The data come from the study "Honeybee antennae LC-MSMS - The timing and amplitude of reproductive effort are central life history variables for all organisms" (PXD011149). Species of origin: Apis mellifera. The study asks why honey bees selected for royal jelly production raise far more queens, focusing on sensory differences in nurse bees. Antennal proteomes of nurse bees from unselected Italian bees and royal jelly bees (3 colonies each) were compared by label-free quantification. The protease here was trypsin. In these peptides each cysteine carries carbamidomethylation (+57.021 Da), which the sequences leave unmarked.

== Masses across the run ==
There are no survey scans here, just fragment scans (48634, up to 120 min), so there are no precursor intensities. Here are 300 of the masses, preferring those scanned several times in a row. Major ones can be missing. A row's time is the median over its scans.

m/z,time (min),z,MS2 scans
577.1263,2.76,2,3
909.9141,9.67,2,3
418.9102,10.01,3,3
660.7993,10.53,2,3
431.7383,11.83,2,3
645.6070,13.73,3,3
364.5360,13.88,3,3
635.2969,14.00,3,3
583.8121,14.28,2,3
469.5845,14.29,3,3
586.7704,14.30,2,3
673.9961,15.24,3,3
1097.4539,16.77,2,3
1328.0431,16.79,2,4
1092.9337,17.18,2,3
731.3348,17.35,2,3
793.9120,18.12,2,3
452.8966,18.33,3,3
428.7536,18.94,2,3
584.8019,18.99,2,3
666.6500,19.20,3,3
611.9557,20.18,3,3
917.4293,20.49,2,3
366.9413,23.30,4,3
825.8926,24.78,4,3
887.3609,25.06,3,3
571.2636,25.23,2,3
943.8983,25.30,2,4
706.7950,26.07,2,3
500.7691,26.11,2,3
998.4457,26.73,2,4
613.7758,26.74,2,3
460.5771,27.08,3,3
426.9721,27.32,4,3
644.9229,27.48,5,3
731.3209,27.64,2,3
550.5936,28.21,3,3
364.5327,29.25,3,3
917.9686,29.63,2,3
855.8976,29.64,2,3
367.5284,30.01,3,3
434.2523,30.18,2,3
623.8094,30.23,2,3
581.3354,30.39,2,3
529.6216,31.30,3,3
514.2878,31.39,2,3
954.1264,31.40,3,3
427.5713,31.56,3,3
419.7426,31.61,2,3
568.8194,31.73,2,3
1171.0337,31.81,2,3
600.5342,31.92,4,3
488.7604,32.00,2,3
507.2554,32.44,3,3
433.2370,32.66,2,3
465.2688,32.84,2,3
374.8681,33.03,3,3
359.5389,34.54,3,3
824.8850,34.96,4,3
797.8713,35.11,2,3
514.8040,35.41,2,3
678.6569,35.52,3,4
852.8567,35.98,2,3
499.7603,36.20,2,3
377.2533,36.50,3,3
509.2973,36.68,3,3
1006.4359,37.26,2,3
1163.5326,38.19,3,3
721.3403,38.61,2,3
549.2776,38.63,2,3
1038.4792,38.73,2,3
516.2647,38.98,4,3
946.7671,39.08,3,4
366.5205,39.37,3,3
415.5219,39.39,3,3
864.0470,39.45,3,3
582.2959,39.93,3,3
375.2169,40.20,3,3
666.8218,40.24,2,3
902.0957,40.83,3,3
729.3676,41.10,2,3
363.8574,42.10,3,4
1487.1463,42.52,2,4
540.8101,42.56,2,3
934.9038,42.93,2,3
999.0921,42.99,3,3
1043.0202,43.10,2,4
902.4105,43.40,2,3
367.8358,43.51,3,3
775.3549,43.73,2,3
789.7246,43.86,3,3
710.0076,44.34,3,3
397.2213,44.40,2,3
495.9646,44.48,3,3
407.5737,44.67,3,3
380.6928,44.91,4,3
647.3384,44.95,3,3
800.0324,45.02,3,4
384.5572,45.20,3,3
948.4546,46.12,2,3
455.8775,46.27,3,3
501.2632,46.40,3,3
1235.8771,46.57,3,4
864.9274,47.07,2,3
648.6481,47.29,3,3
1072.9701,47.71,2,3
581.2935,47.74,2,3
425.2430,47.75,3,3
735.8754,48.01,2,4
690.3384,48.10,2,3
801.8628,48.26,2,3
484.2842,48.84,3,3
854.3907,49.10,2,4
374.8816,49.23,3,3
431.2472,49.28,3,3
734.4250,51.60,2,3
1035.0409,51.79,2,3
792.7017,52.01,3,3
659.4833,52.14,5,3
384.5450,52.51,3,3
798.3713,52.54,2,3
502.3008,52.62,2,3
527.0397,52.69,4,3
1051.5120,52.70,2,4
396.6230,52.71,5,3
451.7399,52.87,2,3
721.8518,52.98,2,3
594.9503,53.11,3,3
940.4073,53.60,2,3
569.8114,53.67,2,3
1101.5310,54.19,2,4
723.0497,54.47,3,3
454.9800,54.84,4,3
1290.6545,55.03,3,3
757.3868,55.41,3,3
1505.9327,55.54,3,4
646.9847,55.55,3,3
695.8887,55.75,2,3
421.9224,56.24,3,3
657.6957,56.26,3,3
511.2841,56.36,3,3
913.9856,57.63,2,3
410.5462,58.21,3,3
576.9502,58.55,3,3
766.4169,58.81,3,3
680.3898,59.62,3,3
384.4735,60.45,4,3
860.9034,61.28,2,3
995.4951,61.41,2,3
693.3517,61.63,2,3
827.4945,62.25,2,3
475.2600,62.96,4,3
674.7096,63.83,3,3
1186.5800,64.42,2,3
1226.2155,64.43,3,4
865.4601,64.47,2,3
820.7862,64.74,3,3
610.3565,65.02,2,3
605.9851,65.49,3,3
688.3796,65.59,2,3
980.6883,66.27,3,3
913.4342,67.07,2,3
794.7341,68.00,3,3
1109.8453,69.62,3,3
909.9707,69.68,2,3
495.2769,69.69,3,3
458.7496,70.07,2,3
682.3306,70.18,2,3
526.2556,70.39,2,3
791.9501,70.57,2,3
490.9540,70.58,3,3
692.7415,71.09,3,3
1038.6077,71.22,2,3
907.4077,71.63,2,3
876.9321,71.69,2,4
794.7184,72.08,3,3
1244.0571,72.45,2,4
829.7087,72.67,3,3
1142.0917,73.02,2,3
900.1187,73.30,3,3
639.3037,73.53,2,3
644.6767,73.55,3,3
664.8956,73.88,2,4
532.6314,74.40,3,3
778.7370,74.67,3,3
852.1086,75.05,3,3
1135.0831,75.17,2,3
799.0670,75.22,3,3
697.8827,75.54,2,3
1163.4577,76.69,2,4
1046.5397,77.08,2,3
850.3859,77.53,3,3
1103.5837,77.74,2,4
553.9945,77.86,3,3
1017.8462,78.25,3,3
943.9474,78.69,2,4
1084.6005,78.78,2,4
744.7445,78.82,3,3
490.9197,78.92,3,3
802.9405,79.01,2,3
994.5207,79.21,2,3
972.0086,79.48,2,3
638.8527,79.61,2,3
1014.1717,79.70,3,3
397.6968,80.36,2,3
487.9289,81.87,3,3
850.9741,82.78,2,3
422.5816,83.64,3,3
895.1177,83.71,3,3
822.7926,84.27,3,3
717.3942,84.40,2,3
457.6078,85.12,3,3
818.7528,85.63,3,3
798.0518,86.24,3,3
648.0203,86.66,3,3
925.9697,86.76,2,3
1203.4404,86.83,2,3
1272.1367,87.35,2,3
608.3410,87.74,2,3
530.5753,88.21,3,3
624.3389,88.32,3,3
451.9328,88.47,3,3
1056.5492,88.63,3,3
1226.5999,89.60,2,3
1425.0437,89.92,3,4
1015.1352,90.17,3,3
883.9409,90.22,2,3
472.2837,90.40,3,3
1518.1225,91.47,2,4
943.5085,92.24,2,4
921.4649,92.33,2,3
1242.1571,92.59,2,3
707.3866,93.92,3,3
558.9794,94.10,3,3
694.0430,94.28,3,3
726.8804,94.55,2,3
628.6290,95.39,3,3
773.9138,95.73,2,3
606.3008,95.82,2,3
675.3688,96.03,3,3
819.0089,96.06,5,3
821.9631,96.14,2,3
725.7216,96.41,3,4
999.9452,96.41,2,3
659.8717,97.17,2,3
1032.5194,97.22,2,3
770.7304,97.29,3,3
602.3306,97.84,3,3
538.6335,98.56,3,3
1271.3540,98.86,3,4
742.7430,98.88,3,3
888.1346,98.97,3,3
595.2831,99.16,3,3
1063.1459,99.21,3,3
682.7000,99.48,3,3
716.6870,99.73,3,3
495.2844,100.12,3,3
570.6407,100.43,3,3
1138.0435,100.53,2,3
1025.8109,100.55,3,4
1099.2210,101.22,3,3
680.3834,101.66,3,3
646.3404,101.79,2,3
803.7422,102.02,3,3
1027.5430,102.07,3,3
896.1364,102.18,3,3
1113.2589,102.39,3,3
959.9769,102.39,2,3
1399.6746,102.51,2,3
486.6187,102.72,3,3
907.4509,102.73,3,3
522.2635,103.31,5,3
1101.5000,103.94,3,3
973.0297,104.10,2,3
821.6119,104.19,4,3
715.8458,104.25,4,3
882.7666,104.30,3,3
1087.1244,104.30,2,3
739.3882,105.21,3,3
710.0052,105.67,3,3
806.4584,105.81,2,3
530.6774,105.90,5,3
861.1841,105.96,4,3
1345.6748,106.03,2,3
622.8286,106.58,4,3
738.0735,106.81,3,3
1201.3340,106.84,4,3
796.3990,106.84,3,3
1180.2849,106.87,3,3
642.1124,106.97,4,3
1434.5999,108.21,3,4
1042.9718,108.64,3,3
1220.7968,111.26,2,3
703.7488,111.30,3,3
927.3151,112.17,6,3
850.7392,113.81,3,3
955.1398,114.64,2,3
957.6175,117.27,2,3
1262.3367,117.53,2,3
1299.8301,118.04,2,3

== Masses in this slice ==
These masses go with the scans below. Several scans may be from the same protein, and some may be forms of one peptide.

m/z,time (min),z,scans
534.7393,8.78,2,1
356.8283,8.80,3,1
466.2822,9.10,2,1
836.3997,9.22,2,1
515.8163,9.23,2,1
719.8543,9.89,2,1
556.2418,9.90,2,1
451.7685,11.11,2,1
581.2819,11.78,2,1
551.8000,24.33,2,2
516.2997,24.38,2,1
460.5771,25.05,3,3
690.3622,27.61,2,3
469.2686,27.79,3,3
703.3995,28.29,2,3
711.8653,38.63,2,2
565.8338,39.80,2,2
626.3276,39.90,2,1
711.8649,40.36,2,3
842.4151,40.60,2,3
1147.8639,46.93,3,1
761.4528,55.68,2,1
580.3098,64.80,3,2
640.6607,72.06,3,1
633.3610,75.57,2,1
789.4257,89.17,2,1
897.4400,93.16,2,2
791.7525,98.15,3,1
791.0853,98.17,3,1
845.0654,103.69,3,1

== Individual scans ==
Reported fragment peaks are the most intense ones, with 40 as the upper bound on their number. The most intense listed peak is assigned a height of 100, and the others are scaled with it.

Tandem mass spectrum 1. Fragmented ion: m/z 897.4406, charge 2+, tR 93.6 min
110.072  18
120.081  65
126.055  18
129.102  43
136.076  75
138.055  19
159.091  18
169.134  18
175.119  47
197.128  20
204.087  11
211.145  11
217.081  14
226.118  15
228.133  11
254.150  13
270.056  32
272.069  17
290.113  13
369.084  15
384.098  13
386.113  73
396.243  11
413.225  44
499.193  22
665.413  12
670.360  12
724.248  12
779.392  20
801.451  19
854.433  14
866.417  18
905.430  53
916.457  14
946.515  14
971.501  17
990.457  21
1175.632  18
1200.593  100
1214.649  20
Ions assigned: no ion series assigned
Putative IDs: no reliable match

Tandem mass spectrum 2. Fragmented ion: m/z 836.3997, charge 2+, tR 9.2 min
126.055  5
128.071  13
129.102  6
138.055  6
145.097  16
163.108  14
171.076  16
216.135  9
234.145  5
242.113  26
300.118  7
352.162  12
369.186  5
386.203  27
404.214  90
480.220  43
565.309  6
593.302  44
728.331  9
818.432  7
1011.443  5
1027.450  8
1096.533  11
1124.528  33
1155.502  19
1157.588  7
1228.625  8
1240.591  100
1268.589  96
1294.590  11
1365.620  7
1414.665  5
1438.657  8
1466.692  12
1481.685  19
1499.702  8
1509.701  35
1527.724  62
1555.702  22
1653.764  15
Ions assigned: y3 +QEK 404.214, b9 1027.450, b10 +Q 1155.502, b11 +L 1268.589, y1-H2O 129.102, y3-H2O 386.203, a11 1240.591
Putative IDs: {"KM(ox)M(ox)ETSLSSQLQEK": 0.60}
Source protein: nicotinamidase (LOC413484, A0A7M7GWF8), if the peptide is right

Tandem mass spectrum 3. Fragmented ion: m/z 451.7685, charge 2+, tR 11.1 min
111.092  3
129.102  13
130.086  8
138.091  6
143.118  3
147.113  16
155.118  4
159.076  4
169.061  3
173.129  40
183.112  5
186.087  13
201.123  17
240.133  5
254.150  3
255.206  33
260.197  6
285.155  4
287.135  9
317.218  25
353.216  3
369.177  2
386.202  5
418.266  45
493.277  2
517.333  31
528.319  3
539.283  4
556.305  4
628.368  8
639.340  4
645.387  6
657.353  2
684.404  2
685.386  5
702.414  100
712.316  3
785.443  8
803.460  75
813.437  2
Ions assigned: y1 +K 147.113, y2 +L 260.197, y3 +G 317.218, y4 +T 418.266, y5 +V 517.333, y6 +Q 645.387, y7 +G 702.414, y8 +T 803.460, b2 +VT 201.123, b4 +GQ 386.202, y1-H2O 129.102, y1-NH3 130.086, y6-NH3 628.368, y7-H2O 684.404, y7-NH3 685.386, b2-H2O 183.112, b3-H2O 240.133, b4-NH3 369.177, a2 173.129, internal-TG 159.076, internal-GQ 186.087, internal-GQV 285.155, internal-TGQ 287.135
Putative IDs: {"VTGQVTGLK": 0.99}
Source protein: Superoxide dismutase [Cu-Zn] (409398, A0A7M6UDS2)

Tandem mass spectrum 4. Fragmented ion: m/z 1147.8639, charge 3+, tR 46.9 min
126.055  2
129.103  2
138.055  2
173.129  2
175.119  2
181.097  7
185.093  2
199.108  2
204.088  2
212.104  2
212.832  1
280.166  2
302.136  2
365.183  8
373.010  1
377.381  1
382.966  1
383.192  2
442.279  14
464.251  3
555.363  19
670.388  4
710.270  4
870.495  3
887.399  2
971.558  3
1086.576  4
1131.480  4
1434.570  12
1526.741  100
Ions assigned: y1 +R 175.119, y4 +PAV 442.279, y5 +L 555.363, y6 +D 670.388, y8 +SI 870.495, y9 +T 971.558, y10 +D 1086.576, y14 1526.741, b8 887.399, b10 +ED 1131.480, b13 +SSE 1434.570, a2 173.129, internal-PT-H2O 181.097, internal-PS 185.093, internal-PT 199.108, internal-PN 212.104, internal-PSPT 383.192
Putative IDs: {"SIQGEDKEEDSSEPSPTVPNNDDTSIDLPAVR": 0.90}
Source protein: Ubiquitin-protein ligase E3A (411182, A0A7M7GJQ5)

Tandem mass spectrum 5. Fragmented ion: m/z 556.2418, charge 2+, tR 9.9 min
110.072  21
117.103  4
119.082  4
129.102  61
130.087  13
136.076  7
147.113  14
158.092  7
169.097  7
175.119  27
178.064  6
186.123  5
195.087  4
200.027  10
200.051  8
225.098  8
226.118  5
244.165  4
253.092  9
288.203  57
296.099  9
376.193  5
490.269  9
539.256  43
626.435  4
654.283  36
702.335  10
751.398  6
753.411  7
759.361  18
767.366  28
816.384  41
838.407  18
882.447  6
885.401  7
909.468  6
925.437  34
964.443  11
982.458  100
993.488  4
Ions assigned: y1 +R 175.119, y2 +I 288.203, y6 702.335, y7 +G 759.361, y8 +G 816.384, b2 +(carb)-DH 296.099, y1-NH3 158.092, imm H 110.072
Putative IDs: {"(carb)-DHGGPDSDIR": 0.80}
Source protein: Superoxide dismutase [Cu-Zn] (409398, A0A7M6UDS2), if the peptide is right

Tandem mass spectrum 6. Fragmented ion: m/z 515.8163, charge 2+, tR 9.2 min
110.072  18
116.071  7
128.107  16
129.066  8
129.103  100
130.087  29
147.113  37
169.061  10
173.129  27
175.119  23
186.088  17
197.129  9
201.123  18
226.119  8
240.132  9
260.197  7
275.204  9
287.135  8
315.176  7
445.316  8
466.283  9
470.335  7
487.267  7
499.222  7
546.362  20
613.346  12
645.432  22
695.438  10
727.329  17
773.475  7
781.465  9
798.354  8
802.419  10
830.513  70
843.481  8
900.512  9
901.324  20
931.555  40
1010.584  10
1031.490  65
Compared with scan 3, the neutral mass is about 128.10 Da heavier. The peaks in common include that scan's b2 and y1. Moved by the same mass: scan 3's y3 to 445.316 (y4 here), y4 to 546.362 (y5 here), y5 to 645.432 (y6 here), y6 to 773.475 (y7 here), y7 to 830.513 (y8 here).
Ions assigned: y1 +K 147.113, y2 +K 275.204, y4 +GL 445.316, y5 +T 546.362, y6 +V 645.432, y7 +Q 773.475, y8 +G 830.513, y9 +T 931.555, y9++ 466.283, b2 +VT 201.123, y1-H2O 129.103, y1-NH3 130.087, b3-H2O 240.132, a2 173.129, internal-GQ 186.088, internal-TGQ 287.135
Putative IDs: {"VTGQVTGLKK": 0.99}
Source protein: Superoxide dismutase [Cu-Zn] (409398, A0A7M6UDS2)

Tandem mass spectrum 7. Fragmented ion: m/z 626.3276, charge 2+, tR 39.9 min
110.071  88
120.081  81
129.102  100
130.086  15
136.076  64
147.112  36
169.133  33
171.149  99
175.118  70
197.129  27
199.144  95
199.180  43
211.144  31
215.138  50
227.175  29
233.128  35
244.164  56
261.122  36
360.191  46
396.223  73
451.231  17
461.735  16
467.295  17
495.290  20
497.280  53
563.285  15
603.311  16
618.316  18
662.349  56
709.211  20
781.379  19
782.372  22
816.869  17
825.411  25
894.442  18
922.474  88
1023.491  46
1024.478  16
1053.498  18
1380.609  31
Ions assigned: y1 +K 147.112, y2 +P 244.164, y5 +STM 563.285, y6 +V 662.349, y7 +Y 825.411, y8 +P 922.474, y8++ 461.735, y9 +M 1053.498, b2 +VV 199.144, y1-H2O 129.102, y1-NH3 130.086, a2 171.149, internal-PYV 360.191, imm Y 136.076
Putative IDs: {"VVMPYVSTMPK": 0.99}
Source protein: Integrin beta (LOC406097, A0A7M7MS21)

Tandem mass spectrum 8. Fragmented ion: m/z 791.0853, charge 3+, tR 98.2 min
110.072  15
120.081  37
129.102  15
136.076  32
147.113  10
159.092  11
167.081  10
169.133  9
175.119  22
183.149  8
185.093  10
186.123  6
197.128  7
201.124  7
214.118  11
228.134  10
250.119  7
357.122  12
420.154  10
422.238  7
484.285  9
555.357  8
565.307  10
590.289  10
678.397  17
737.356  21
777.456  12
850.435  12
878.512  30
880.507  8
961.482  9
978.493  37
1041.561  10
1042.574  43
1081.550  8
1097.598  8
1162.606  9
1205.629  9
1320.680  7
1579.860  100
Ions assigned: y1 +R 175.119, y5 590.289, y6 +F 737.356, y7 +L 850.435, y8 +Q 978.493, y10 +AI 1162.606, b2 +VT 201.124, b11 1081.550, y8-NH3 961.482, internal-AAA 214.118, imm F 120.081
Putative IDs: {"VTNLTPNQAAAQAIQLFSQEAR": 0.90}
Source protein: Ubiquitin-protein ligase E3A (411182, A0A7M7GJQ5)

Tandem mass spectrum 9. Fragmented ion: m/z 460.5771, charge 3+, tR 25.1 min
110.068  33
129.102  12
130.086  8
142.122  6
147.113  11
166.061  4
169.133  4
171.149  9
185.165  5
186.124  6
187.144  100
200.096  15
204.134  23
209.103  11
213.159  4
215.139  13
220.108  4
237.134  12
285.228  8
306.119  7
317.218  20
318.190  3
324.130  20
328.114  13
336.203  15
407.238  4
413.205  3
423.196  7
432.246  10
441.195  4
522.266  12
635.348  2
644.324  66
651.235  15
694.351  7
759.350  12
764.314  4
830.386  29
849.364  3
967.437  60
Ions assigned: y1 +K 147.113, y2 +G 204.134, y3 +L 317.218, y4 +D 432.246, y6 +PD 644.324, y7 +D 759.350, y8 +A 830.386, b2 +TL 215.139, y1-H2O 129.102, y1-NH3 130.086, y2-H2O 186.124, a2 187.144, internal-LV-CO 185.165, internal-HA 209.103, internal-LV 213.159, internal-VH 237.134, internal-HAD 324.130, internal-DPD 328.114, internal-VVH 336.203, internal-VVHA 407.238, internal-VHAD 423.196, internal-PDDL 441.195
Putative IDs: {"TLVVHADPDDLGK": 0.99}
Source protein: Superoxide dismutase [Cu-Zn] (409398, A0A7M6UDS2)

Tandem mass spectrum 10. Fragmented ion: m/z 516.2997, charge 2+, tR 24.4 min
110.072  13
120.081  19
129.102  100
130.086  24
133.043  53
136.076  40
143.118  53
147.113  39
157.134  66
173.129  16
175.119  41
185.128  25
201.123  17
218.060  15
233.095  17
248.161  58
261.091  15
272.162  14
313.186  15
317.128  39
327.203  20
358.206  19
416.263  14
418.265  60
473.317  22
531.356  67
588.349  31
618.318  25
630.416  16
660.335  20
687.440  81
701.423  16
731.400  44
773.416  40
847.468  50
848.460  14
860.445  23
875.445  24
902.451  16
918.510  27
Ions assigned: y1 +K 147.113, y2 +T 248.161, y4 +GI 418.265, y5 +I 531.356, y6 +V 630.416, y7 +G 687.440, y8 +C 847.468, y9 +A 918.510, b2 +LA 185.128, y1-H2O 129.102, y1-NH3 130.086, a2 157.134, internal-GIT 272.162, internal-CGV 317.128, internal-GVIG 327.203, imm C(cam) 133.043
Putative IDs: {"LACGVIGITK": 0.99}
Source protein: Superoxide dismutase [Cu-Zn] (409398, A0A7M6UDS2)

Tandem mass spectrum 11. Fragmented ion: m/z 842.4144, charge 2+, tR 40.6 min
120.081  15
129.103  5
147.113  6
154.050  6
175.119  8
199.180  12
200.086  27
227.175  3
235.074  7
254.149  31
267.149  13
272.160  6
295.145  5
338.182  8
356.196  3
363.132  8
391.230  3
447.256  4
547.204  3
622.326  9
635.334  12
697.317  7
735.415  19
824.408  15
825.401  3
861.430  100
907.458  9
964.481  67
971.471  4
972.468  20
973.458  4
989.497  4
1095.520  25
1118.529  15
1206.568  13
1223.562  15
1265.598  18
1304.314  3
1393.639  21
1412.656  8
Ions assigned: y1 +K 147.113, y4 +NSV 447.256, y6 +ST 635.334, y8 +PE 861.430, y9 +Q 989.497, y10 +E 1118.529, y11 +F 1265.598, y12 +F 1412.656, b3 +GTI 272.160, y1-H2O 129.103, y9-H2O 971.471, y9-NH3 972.468, b3-H2O 254.149, internal-FF-CO 267.149, internal-FF 295.145, imm F 120.081
Putative IDs: {"GTIFFEQPESTNSVK": 0.99}
Source protein: Superoxide dismutase [Cu-Zn] (409398, A0A7M6UDS2)

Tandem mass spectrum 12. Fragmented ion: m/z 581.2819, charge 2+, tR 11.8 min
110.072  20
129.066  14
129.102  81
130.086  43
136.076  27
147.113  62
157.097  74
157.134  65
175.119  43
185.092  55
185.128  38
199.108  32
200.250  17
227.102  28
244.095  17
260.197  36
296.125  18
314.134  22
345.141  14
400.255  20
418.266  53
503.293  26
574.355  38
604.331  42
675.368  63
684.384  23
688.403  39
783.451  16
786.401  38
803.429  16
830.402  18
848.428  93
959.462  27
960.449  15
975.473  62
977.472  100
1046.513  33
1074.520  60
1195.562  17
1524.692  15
Ions assigned: y1 +K 147.113, y2 +L 260.197, y4 +GT 418.266, y6 +GV 574.355, y7 +N 688.403, y8 +C 848.428, y9 +E 977.472, y10 +P 1074.520, b2 +SP 185.092, b3 +E 314.134, y1-H2O 129.102, y1-NH3 130.086, y4-H2O 400.255, y9-H2O 959.462, y9-NH3 960.449, b3-H2O 296.125, a2 157.097, internal-PE-CO 199.108, internal-PE 227.102
Putative IDs: {"SPECNGVGTLK": 0.99}
Source protein: Integrin beta (LOC406097, A0A7M7MS21)

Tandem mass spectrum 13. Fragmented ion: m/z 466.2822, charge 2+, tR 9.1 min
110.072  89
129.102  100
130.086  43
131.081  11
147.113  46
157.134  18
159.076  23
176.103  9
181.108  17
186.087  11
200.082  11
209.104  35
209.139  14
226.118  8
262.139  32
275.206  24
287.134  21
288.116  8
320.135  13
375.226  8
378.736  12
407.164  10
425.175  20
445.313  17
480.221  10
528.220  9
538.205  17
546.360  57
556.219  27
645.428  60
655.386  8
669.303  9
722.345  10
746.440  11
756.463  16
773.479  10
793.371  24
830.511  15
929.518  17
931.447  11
Against scan 6, this peptide measures about 99.07 Da lighter. The peaks in common include that scan's y1, y2, y4, y5, y6 and y8.
Ions assigned: y1 +K 147.113, y2 +K 275.206, y4 +GL 445.313, y5 +T 546.360, y6 +V 645.428, y8 +GQ 830.511, b2 +TG 159.076, b3 +Q 287.134, y1-H2O 129.102, y1-NH3 130.086, y7-NH3 756.463, y7-NH3++ 378.736, a2 131.081
Putative IDs: {"TGQVTGLKK": 0.99}
Source protein: Superoxide dismutase [Cu-Zn] (409398, A0A7M6UDS2)

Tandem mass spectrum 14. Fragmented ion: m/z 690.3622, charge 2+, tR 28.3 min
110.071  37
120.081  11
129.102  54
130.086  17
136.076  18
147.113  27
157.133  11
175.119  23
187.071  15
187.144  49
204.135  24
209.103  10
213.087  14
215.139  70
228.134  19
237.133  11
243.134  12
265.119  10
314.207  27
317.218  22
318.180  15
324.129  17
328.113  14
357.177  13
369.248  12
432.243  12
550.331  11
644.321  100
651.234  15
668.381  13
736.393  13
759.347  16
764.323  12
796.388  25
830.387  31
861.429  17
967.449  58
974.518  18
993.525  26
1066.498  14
Same neutral mass as scan 9, in a different charge state, but 3 min later. The peaks in common include that scan's b2, y1, y2, y3, y4, y6, y7 and y8.
Ions assigned: y1 +K 147.113, y2 +G 204.135, y3 +L 317.218, y4 +D 432.243, y6 +PD 644.321, y7 +D 759.347, y8 +A 830.387, y9 +H 967.449, y10 +V 1066.498, b2 +TL 215.139, b3 +V 314.207, b5 +VH 550.331, b7 +AD 736.393, y1-H2O 129.102, y1-NH3 130.086, a2 187.144, internal-AD 187.071, internal-HA 209.103, internal-DP 213.087, internal-VH 237.133, internal-HAD 324.129, internal-DPD 328.113, imm H 110.071
Putative IDs: {"TLVVHADPDDLGK": 0.99}
Source protein: Superoxide dismutase [Cu-Zn] (409398, A0A7M6UDS2)

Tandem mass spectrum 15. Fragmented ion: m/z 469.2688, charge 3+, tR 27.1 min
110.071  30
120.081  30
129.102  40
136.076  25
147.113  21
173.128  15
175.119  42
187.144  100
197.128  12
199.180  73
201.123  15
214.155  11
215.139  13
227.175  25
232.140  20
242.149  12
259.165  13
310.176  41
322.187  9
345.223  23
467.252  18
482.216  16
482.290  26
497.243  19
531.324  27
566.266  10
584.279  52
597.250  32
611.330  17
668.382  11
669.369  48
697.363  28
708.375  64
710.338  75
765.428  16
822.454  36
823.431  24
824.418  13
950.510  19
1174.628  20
Ions assigned: y1 +R 175.119, y2 +G 232.140, y3 +I 345.223, y5 +SV 531.324, y6 +H 668.382, y7 +P 765.428, y8 +G 822.454, y9 +Q 950.510, b2 +TI 215.139, y9-NH3++ 467.252, y11-NH3 1174.628, b2-H2O 197.128, a2 187.144, imm H 110.071
Putative IDs: {"TIQLQGPHSVIGR": 0.99}
Source protein: Superoxide dismutase [Cu-Zn] (409398, A0A7M6UDS2)

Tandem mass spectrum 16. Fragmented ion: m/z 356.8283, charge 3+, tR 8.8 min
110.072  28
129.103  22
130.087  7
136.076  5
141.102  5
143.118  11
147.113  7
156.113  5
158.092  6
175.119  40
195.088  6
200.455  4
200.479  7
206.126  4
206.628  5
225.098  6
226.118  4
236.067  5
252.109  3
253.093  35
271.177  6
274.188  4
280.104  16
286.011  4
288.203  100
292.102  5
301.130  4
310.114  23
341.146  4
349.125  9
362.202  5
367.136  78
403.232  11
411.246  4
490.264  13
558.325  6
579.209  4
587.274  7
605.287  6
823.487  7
Ions assigned: y1 +R 175.119, y2 +I 288.203, y3 +D 403.232, y4 +S 490.264, y5 +D 605.287, b2 +DH 253.093, b3 +G 310.114, b4 +G 367.136, y1-NH3 158.092, y2-NH3 271.177, y5-H2O 587.274, b3-H2O 292.102, b4-H2O 349.125, a2 225.098, internal-HG 195.088, internal-HGG 252.109, imm H 110.072
Putative IDs: {"DHGGPDSDIR": 0.99}
Source protein: Superoxide dismutase [Cu-Zn] (409398, A0A7M6UDS2)

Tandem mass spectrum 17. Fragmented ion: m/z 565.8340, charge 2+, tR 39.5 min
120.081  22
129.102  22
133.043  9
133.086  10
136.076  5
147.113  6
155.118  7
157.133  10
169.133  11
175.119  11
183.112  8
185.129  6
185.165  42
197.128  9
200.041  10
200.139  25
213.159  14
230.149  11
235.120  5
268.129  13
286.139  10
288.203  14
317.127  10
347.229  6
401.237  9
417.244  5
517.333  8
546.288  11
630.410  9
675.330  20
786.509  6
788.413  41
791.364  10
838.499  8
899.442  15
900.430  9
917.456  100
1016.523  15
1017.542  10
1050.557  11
Compared with scan 10, this peptide measures about 99.07 Da heavier. The peaks in common include that scan's b2. Moved by the same mass: that scan's y2 to 347.229 (y3 here), y4 to 517.333 (y5 here), y5 to 630.410 (y6 here), y7 to 786.509 (y8 here).
Ions assigned: y3 +TKV 347.229, y5 +GI 517.333, y6 +I 630.410, y8 +GV 786.509, b2 +LA 185.129, a2 157.133, imm C(cam) 133.043
Putative IDs: {"LACGVIGITKV": 0.90}
Source protein: Superoxide dismutase [Cu-Zn] (409398, A0A7M6UDS2)

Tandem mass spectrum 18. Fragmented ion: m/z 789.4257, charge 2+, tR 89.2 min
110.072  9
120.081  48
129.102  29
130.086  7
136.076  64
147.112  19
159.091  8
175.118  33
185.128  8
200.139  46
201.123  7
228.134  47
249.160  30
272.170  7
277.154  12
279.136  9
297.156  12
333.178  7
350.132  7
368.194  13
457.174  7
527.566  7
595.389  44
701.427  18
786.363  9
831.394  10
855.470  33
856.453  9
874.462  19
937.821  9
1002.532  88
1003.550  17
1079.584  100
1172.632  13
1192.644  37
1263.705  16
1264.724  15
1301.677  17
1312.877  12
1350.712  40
Ions assigned: y1 +R 175.118, y2 +P 272.170, y5 +PIL 595.389, y7 +ME 855.470, y8 +F 1002.532, y10 +GI 1172.632, y11 +E 1301.677, b2 +LY 277.154, a2 249.160, internal-YEG 350.132, imm F 120.081, imm Y 136.076
Putative IDs: {"LYEGIFMEPILPR": 0.99}
Source protein: Thrombospondin type-1 domain-containing protein 4 isoform X1 (LOC408579, A0A7M7IKR2)

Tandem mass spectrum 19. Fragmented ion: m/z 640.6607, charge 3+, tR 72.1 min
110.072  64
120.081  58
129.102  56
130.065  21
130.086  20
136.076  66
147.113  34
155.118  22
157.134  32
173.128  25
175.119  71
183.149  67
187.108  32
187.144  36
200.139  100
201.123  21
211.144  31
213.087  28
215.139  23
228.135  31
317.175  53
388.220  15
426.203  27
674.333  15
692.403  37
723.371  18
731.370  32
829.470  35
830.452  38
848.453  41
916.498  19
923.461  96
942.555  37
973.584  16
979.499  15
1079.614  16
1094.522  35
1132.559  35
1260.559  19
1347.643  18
Ions assigned: y1 +R 175.119, y6 692.403, y7 +H 829.470, y8 +S 916.498, y10 +DT 1132.559, y12 +SQ 1347.643, y12++ 674.333, b2 +NI 228.135, a2 200.139, imm H 110.072, imm F 120.081
Putative IDs: {"NIMTLSQDTSHFASLVR": 0.90}
Source protein: Integrin beta (LOC406097, A0A7M7MS21)

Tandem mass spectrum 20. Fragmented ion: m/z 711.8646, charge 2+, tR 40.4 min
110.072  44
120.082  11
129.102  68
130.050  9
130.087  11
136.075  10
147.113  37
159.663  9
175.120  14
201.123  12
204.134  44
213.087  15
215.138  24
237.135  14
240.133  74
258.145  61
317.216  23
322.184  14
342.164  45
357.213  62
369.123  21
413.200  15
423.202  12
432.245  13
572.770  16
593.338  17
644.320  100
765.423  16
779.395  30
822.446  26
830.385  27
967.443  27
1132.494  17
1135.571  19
Against scan 14, this peptide measures about 43.00 Da heavier. The peaks in common include scan 14's y1, y2, y3, y4, y6, y8 and y9. Moved by the same mass: scan 14's b2 to 258.145, b3 to 357.213, b5 to 593.338, b7 to 779.395.
Ions assigned: y1 +K 147.113, y2 +G 204.134, y3 +L 317.216, y4 +D 432.245, y6 +PD 644.320, y8 +AD 830.385, y9 +H 967.443, b2 +(carb)-TL 258.145, b3 +V 357.213, b5 +VH 593.338, b7 +AD 779.395, y1-H2O 129.102, y1-NH3 130.087, b2-H2O 240.133, internal-DP 213.087, internal-VH 237.135, imm H 110.072
Putative IDs: {"(carb)-TLVVHADPDDLGK": 0.90}
Source protein: Superoxide dismutase [Cu-Zn] (409398, A0A7M6UDS2)

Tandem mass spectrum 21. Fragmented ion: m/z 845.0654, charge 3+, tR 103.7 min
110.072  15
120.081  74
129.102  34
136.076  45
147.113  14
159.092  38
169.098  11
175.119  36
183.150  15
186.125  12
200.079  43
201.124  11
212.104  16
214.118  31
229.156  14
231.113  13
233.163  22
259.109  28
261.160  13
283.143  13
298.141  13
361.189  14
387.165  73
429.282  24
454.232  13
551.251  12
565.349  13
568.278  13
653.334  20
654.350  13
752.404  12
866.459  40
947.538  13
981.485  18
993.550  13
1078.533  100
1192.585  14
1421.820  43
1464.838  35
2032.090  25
Ions assigned: y1 +R 175.119, y5 653.334, y6 +V 752.404, y7 +N 866.459, y8 +D 981.485, y9 +P 1078.533, y10 +N 1192.585, b2 +IF 261.160, a2 233.163, internal-PA 169.098, internal-NV-CO 186.125, internal-NP 212.104, internal-NV 214.118, internal-PAE 298.141, internal-NVF 361.189, imm F 120.081, imm Y 136.076, imm W 159.092
Putative IDs: {"IFATCPAEYTWNPDNVFSMIR as its M+1 isotope": 0.90}
Source protein: Integrin beta (LOC406097, A0A7M7MS21)

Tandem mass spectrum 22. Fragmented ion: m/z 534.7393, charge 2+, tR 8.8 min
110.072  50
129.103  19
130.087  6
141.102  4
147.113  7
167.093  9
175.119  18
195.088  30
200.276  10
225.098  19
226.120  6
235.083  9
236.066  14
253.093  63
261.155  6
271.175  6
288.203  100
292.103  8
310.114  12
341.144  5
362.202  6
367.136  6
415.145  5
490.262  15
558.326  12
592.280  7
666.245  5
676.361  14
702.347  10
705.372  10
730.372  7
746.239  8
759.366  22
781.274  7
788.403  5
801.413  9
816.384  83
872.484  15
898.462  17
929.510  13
Same neutral mass as scan 16, in a different charge state and at about the same time. Recurring here: scan 16's b2, b3, b4, y1, y2 and y4.
Ions assigned: y1 +R 175.119, y2 +I 288.203, y4 +SD 490.262, y6 +PD 702.347, y7 +G 759.366, y8 +G 816.384, b2 +DH 253.093, b3 +G 310.114, b4 +G 367.136, b7 +PDS 666.245, b8 +D 781.274, y2-NH3 271.175, b2-H2O 235.083, b3-H2O 292.103, a2 225.098, internal-PDSD 415.145, imm H 110.072
Putative IDs: {"DHGGPDSDIR": 0.99}
Source protein: Superoxide dismutase [Cu-Zn] (409398, A0A7M6UDS2)
Probably mixed in: HGPVGSGITNK [z=2] - y1 147.113, b2 195.088, y2 261.155, y3 362.202, b7 592.280, y7 676.361, b8 705.372, y9 872.484, y10 929.510

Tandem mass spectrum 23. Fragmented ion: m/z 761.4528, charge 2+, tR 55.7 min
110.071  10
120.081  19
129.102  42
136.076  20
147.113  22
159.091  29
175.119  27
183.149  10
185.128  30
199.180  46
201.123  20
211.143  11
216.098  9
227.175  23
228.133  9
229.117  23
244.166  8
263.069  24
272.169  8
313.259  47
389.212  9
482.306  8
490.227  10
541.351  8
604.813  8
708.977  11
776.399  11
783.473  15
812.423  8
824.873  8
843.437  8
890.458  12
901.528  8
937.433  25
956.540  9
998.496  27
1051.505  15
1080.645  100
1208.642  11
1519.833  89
Ions assigned: y1 +R 175.119, y2 +P 272.169, y4 +PL 482.306, y7 +SIT 783.473, y10 +PSI 1080.645, b2 +LL 227.175, a2 199.180
Putative IDs: {"LLSQPSISITPLPR": 0.90}
Source protein: MOG interacting and ectopic P-granules protein 1 (LOC409717, A0A7M7GXU6)

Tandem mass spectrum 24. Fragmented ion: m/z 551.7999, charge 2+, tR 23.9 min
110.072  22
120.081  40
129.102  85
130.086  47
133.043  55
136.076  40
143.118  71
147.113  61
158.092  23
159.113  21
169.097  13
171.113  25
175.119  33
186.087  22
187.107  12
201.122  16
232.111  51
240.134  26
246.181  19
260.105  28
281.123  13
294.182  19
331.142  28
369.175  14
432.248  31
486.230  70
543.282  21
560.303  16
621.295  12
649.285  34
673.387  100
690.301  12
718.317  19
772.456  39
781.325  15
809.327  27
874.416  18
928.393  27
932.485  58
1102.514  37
Ions assigned: y1 +K 147.113, y2 +V 246.181, y4 +GE 432.248, y5 +Q 560.303, y6 +L 673.387, y7 +V 772.456, y8 +C 932.485, b2 +AV 171.113, b3 +C 331.142, y1-H2O 129.102, y1-NH3 130.086, a2 143.118, prec-NH3++ 543.282, imm C(cam) 133.043
Putative IDs: {"AVCVLQGEVK": 0.99}
Source protein: Superoxide dismutase [Cu-Zn] (409398, A0A7M6UDS2)

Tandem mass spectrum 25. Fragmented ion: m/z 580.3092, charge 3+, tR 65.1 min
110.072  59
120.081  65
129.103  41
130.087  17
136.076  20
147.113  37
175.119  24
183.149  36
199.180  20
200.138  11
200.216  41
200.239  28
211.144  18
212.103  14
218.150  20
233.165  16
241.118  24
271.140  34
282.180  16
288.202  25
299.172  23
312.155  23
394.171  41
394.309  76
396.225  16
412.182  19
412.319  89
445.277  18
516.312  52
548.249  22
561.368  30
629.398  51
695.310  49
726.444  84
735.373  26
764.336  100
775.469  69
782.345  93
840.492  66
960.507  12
Ions assigned: no ion series assigned
Putative IDs: no confident match

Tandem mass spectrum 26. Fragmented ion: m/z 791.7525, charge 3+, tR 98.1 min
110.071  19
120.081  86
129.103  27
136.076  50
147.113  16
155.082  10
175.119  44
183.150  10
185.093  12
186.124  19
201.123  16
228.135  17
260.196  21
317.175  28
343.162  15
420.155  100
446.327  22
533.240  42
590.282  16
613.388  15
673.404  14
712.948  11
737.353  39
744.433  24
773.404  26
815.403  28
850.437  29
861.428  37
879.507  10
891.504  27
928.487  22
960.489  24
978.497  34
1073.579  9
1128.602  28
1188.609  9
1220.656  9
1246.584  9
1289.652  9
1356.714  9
Ions assigned: y1 +R 175.119, y5 590.282, y6 +F 737.353, y7 +L 850.437, y8 +Q 978.497, b2 +VT 201.123, y8-H2O 960.489, y9-H2O 1073.579, imm F 120.081
Putative IDs: {"VTNLTPNQAAAQAIQLFSQEAR as its M+2 isotope": 0.90}
Source protein: Ubiquitin-protein ligase E3A (411182, A0A7M7GJQ5)

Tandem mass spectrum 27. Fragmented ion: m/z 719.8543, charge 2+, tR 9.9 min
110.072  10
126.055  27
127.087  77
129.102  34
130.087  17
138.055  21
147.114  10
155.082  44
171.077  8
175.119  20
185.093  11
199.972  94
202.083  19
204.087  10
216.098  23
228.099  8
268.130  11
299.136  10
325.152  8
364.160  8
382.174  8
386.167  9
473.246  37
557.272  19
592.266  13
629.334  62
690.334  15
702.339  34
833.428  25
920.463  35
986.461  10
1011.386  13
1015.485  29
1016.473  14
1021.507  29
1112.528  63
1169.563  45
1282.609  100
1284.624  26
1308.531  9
Ions assigned: y1 +K 147.114, y9 833.428, y10 +S 920.463, y11 +T 1021.507, y1-H2O 129.102, y1-NH3 130.087, b2-H2O 185.093, b7-NH3 702.339
Putative IDs: {"TTSQTSIPGSGTSSK": 0.90}
Source protein: MOG interacting and ectopic P-granules protein 1 (LOC409717, A0A7M7GXU6)

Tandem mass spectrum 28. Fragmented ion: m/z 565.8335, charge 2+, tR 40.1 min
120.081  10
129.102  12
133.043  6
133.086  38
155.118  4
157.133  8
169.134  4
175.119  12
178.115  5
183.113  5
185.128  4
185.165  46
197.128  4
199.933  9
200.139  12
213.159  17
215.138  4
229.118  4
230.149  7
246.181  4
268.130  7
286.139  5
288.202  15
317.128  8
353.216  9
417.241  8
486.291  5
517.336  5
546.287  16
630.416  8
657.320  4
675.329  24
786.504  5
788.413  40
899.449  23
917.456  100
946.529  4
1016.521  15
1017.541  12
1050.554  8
Same precursor as scan 17. The peaks in common include that scan's b2, y5, y6 and y8.
Ions assigned: y2 +KV 246.181, y5 +GIT 517.336, y6 +I 630.416, y8 +GV 786.504, y9 +C 946.529, b2 +LA 185.128, a2 157.133, imm C(cam) 133.043
Putative IDs: {"LACGVIGITKV": 0.90}
Source protein: Superoxide dismutase [Cu-Zn] (409398, A0A7M6UDS2)

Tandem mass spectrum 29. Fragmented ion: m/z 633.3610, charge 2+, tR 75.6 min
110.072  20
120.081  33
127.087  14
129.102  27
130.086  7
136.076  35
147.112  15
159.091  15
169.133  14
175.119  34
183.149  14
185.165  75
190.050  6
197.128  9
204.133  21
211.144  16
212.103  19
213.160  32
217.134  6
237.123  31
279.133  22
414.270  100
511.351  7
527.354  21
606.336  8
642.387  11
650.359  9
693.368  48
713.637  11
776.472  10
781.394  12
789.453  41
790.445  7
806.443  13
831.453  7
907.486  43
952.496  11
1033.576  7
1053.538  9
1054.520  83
Ions assigned: y1 +K 147.112, y2 +G 204.133, y4 +PL 414.270, y5 +L 527.354, y6 +D 642.387, y7 +F 789.453, y8 +Y 952.496, b2 +VL 213.160, y1-H2O 129.102, y1-NH3 130.086, b5-H2O 606.336, a2 185.165, internal-LP-CO 183.149, internal-LP 211.144, imm F 120.081, imm Y 136.076
Putative IDs: {"VLTYFDLPLGK": 0.99}
Source protein: MOG interacting and ectopic P-granules protein 1 (LOC409717, A0A7M7GXU6)

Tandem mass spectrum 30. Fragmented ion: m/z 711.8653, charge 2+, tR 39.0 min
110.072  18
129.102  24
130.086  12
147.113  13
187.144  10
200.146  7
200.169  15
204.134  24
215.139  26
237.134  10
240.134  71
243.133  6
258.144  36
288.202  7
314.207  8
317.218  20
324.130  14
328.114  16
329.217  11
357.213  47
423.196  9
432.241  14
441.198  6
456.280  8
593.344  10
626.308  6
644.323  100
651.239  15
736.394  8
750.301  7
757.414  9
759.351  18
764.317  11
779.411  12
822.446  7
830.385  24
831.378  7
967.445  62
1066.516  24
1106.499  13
The same precursor as scan 20. The peaks in common include that scan's b7, y1, y2, y3, y4, y6, y8 and y9.
Ions assigned: y1 +K 147.113, y2 +G 204.134, y3 +L 317.218, y4 +D 432.241, y6 +PD 644.323, y7 +D 759.351, y8 +A 830.385, y9 +H 967.445, y10 +V 1066.516, b2 +(carb)-TL 258.144, b3 +V 357.213, b4 +V 456.280, b5 +H 593.344, b7 +AD 779.411, b10 +PDD 1106.499, y1-H2O 129.102, y1-NH3 130.086, y6-H2O 626.308, b2-H2O 240.134, a3 329.217, internal-VH 237.134, internal-HAD 324.130, internal-DPD 328.114, internal-VHAD 423.196, internal-PDDL 441.198, imm H 110.072
Putative IDs: {"(carb)-TLVVHADPDDLGK": 0.90}
Source protein: Superoxide dismutase [Cu-Zn] (409398, A0A7M6UDS2)

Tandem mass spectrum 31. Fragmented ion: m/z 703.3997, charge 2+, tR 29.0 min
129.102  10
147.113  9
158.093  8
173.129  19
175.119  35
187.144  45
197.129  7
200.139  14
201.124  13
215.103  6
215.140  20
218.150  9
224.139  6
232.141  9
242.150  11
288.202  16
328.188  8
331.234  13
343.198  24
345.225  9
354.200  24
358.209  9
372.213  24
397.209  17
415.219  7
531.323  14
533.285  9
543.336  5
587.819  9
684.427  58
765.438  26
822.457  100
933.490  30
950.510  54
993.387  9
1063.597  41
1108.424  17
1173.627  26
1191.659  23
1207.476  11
Same neutral mass as scan 15, in a different charge state, but 2 min later. The peaks in common include that scan's b2, y1, y2, y3, y5, y7, y8 and y9.
Ions assigned: y1 +R 175.119, y2 +G 232.141, y3 +I 345.225, y5 +SV 531.323, y7 +PH 765.438, y8 +G 822.457, y9 +Q 950.510, y10 +L 1063.597, y11 +Q 1191.659, b2 +TI 215.140, b3 +Q 343.198, y1-NH3 158.093, y9-NH3 933.490, y11-NH3++ 587.819, b2-H2O 197.129, a2 187.144, internal-IQ 242.150
Putative IDs: {"TIQLQGPHSVIGR": 0.99}
Source protein: Superoxide dismutase [Cu-Zn] (409398, A0A7M6UDS2)
Probably mixed in: SIVDDDDDFNPR [z=2] - b2 201.124, b4 415.219, y4 533.285, y8 993.387, y9 1108.424

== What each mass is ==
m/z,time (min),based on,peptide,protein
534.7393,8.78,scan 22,DHGGPDSDIR,Superoxide dismutase [Cu-Zn] (A0A7M6UDS2)
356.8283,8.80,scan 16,DHGGPDSDIR,Superoxide dismutase [Cu-Zn] (A0A7M6UDS2)
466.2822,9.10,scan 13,TGQVTGLKK,Superoxide dismutase [Cu-Zn] (A0A7M6UDS2)
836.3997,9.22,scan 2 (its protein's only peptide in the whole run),KM(ox)M(ox)ETSLSSQLQEK (uncertain),"nicotinamidase (A0A7M7GWF8), if the peptide is right (rests on one peptide)"
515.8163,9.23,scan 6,VTGQVTGLKK,Superoxide dismutase [Cu-Zn] (A0A7M6UDS2)
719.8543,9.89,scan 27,TTSQTSIPGSGTSSK,MOG interacting and ectopic P-granules protein 1 (A0A7M7GXU6)
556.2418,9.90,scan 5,(carb)-DHGGPDSDIR (uncertain),"Superoxide dismutase [Cu-Zn] (A0A7M6UDS2), if the peptide is right"
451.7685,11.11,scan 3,VTGQVTGLK,Superoxide dismutase [Cu-Zn] (A0A7M6UDS2)
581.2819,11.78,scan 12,SPECNGVGTLK,Integrin beta (A0A7M7MS21)
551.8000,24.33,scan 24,AVCVLQGEVK,Superoxide dismutase [Cu-Zn] (A0A7M6UDS2)
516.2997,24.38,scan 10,LACGVIGITK,Superoxide dismutase [Cu-Zn] (A0A7M6UDS2)
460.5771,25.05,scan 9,TLVVHADPDDLGK,Superoxide dismutase [Cu-Zn] (A0A7M6UDS2)
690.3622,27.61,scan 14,TLVVHADPDDLGK,Superoxide dismutase [Cu-Zn] (A0A7M6UDS2)
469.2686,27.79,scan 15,TIQLQGPHSVIGR,Superoxide dismutase [Cu-Zn] (A0A7M6UDS2)
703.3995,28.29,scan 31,TIQLQGPHSVIGR,Superoxide dismutase [Cu-Zn] (A0A7M6UDS2)
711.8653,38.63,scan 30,(carb)-TLVVHADPDDLGK,Superoxide dismutase [Cu-Zn] (A0A7M6UDS2)
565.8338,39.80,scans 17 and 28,LACGVIGITKV,Superoxide dismutase [Cu-Zn] (A0A7M6UDS2)
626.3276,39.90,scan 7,VVMPYVSTMPK,Integrin beta (A0A7M7MS21)
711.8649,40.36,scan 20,(carb)-TLVVHADPDDLGK,Superoxide dismutase [Cu-Zn] (A0A7M6UDS2)
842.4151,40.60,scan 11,GTIFFEQPESTNSVK,Superoxide dismutase [Cu-Zn] (A0A7M6UDS2)
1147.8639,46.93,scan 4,SIQGEDKEEDSSEPSPTVPNNDDTSIDLPAVR,Ubiquitin-protein ligase E3A (A0A7M7GJQ5)
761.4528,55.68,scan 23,LLSQPSISITPLPR,MOG interacting and ectopic P-granules protein 1 (A0A7M7GXU6)
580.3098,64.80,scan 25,unknown,-
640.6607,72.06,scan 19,NIMTLSQDTSHFASLVR,Integrin beta (A0A7M7MS21)
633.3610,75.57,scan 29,VLTYFDLPLGK,MOG interacting and ectopic P-granules protein 1 (A0A7M7GXU6)
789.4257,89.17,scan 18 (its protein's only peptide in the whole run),LYEGIFMEPILPR,Thrombospondin type-1 domain-containing protein 4 isoform X1 (A0A7M7IKR2) (rests on one peptide)
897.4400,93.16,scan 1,unknown,-
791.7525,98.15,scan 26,VTNLTPNQAAAQAIQLFSQEAR as its M+2 isotope,Ubiquitin-protein ligase E3A (A0A7M7GJQ5)
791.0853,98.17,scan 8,VTNLTPNQAAAQAIQLFSQEAR,Ubiquitin-protein ligase E3A (A0A7M7GJQ5)
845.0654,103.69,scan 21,IFATCPAEYTWNPDNVFSMIR as its M+1 isotope,Integrin beta (A0A7M7MS21)

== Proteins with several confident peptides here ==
- Scans 3, 6, 9, 10, 11, 13, 14, 15, 16, 17, 20, 22, 24, 28, 30 and 31: 10 peptides of Superoxide dismutase [Cu-Zn] (409398, A0A7M6UDS2). These scans cover residues 4-38, 68-77, 101-126 and 142-152 of its 152 residues. Scan 5 may belong here too.
- Scans 4, 8 and 26: 2 peptides of Ubiquitin-protein ligase E3A (411182, A0A7M7GJQ5). These scans cover residues 62-83 and 202-233 of its 863 residues.
- Scans 7, 12, 19 and 21: 4 peptides of Integrin beta (LOC406097, A0A7M7MS21). These scans cover residues 75-95, 226-236, 253-269 and 511-521 of its 841 residues.
- Scans 23, 27 and 29: 3 peptides of MOG interacting and ectopic P-granules protein 1 (LOC409717, A0A7M7GXU6). These scans cover residues 576-586 and 912-940 of its 1138 residues.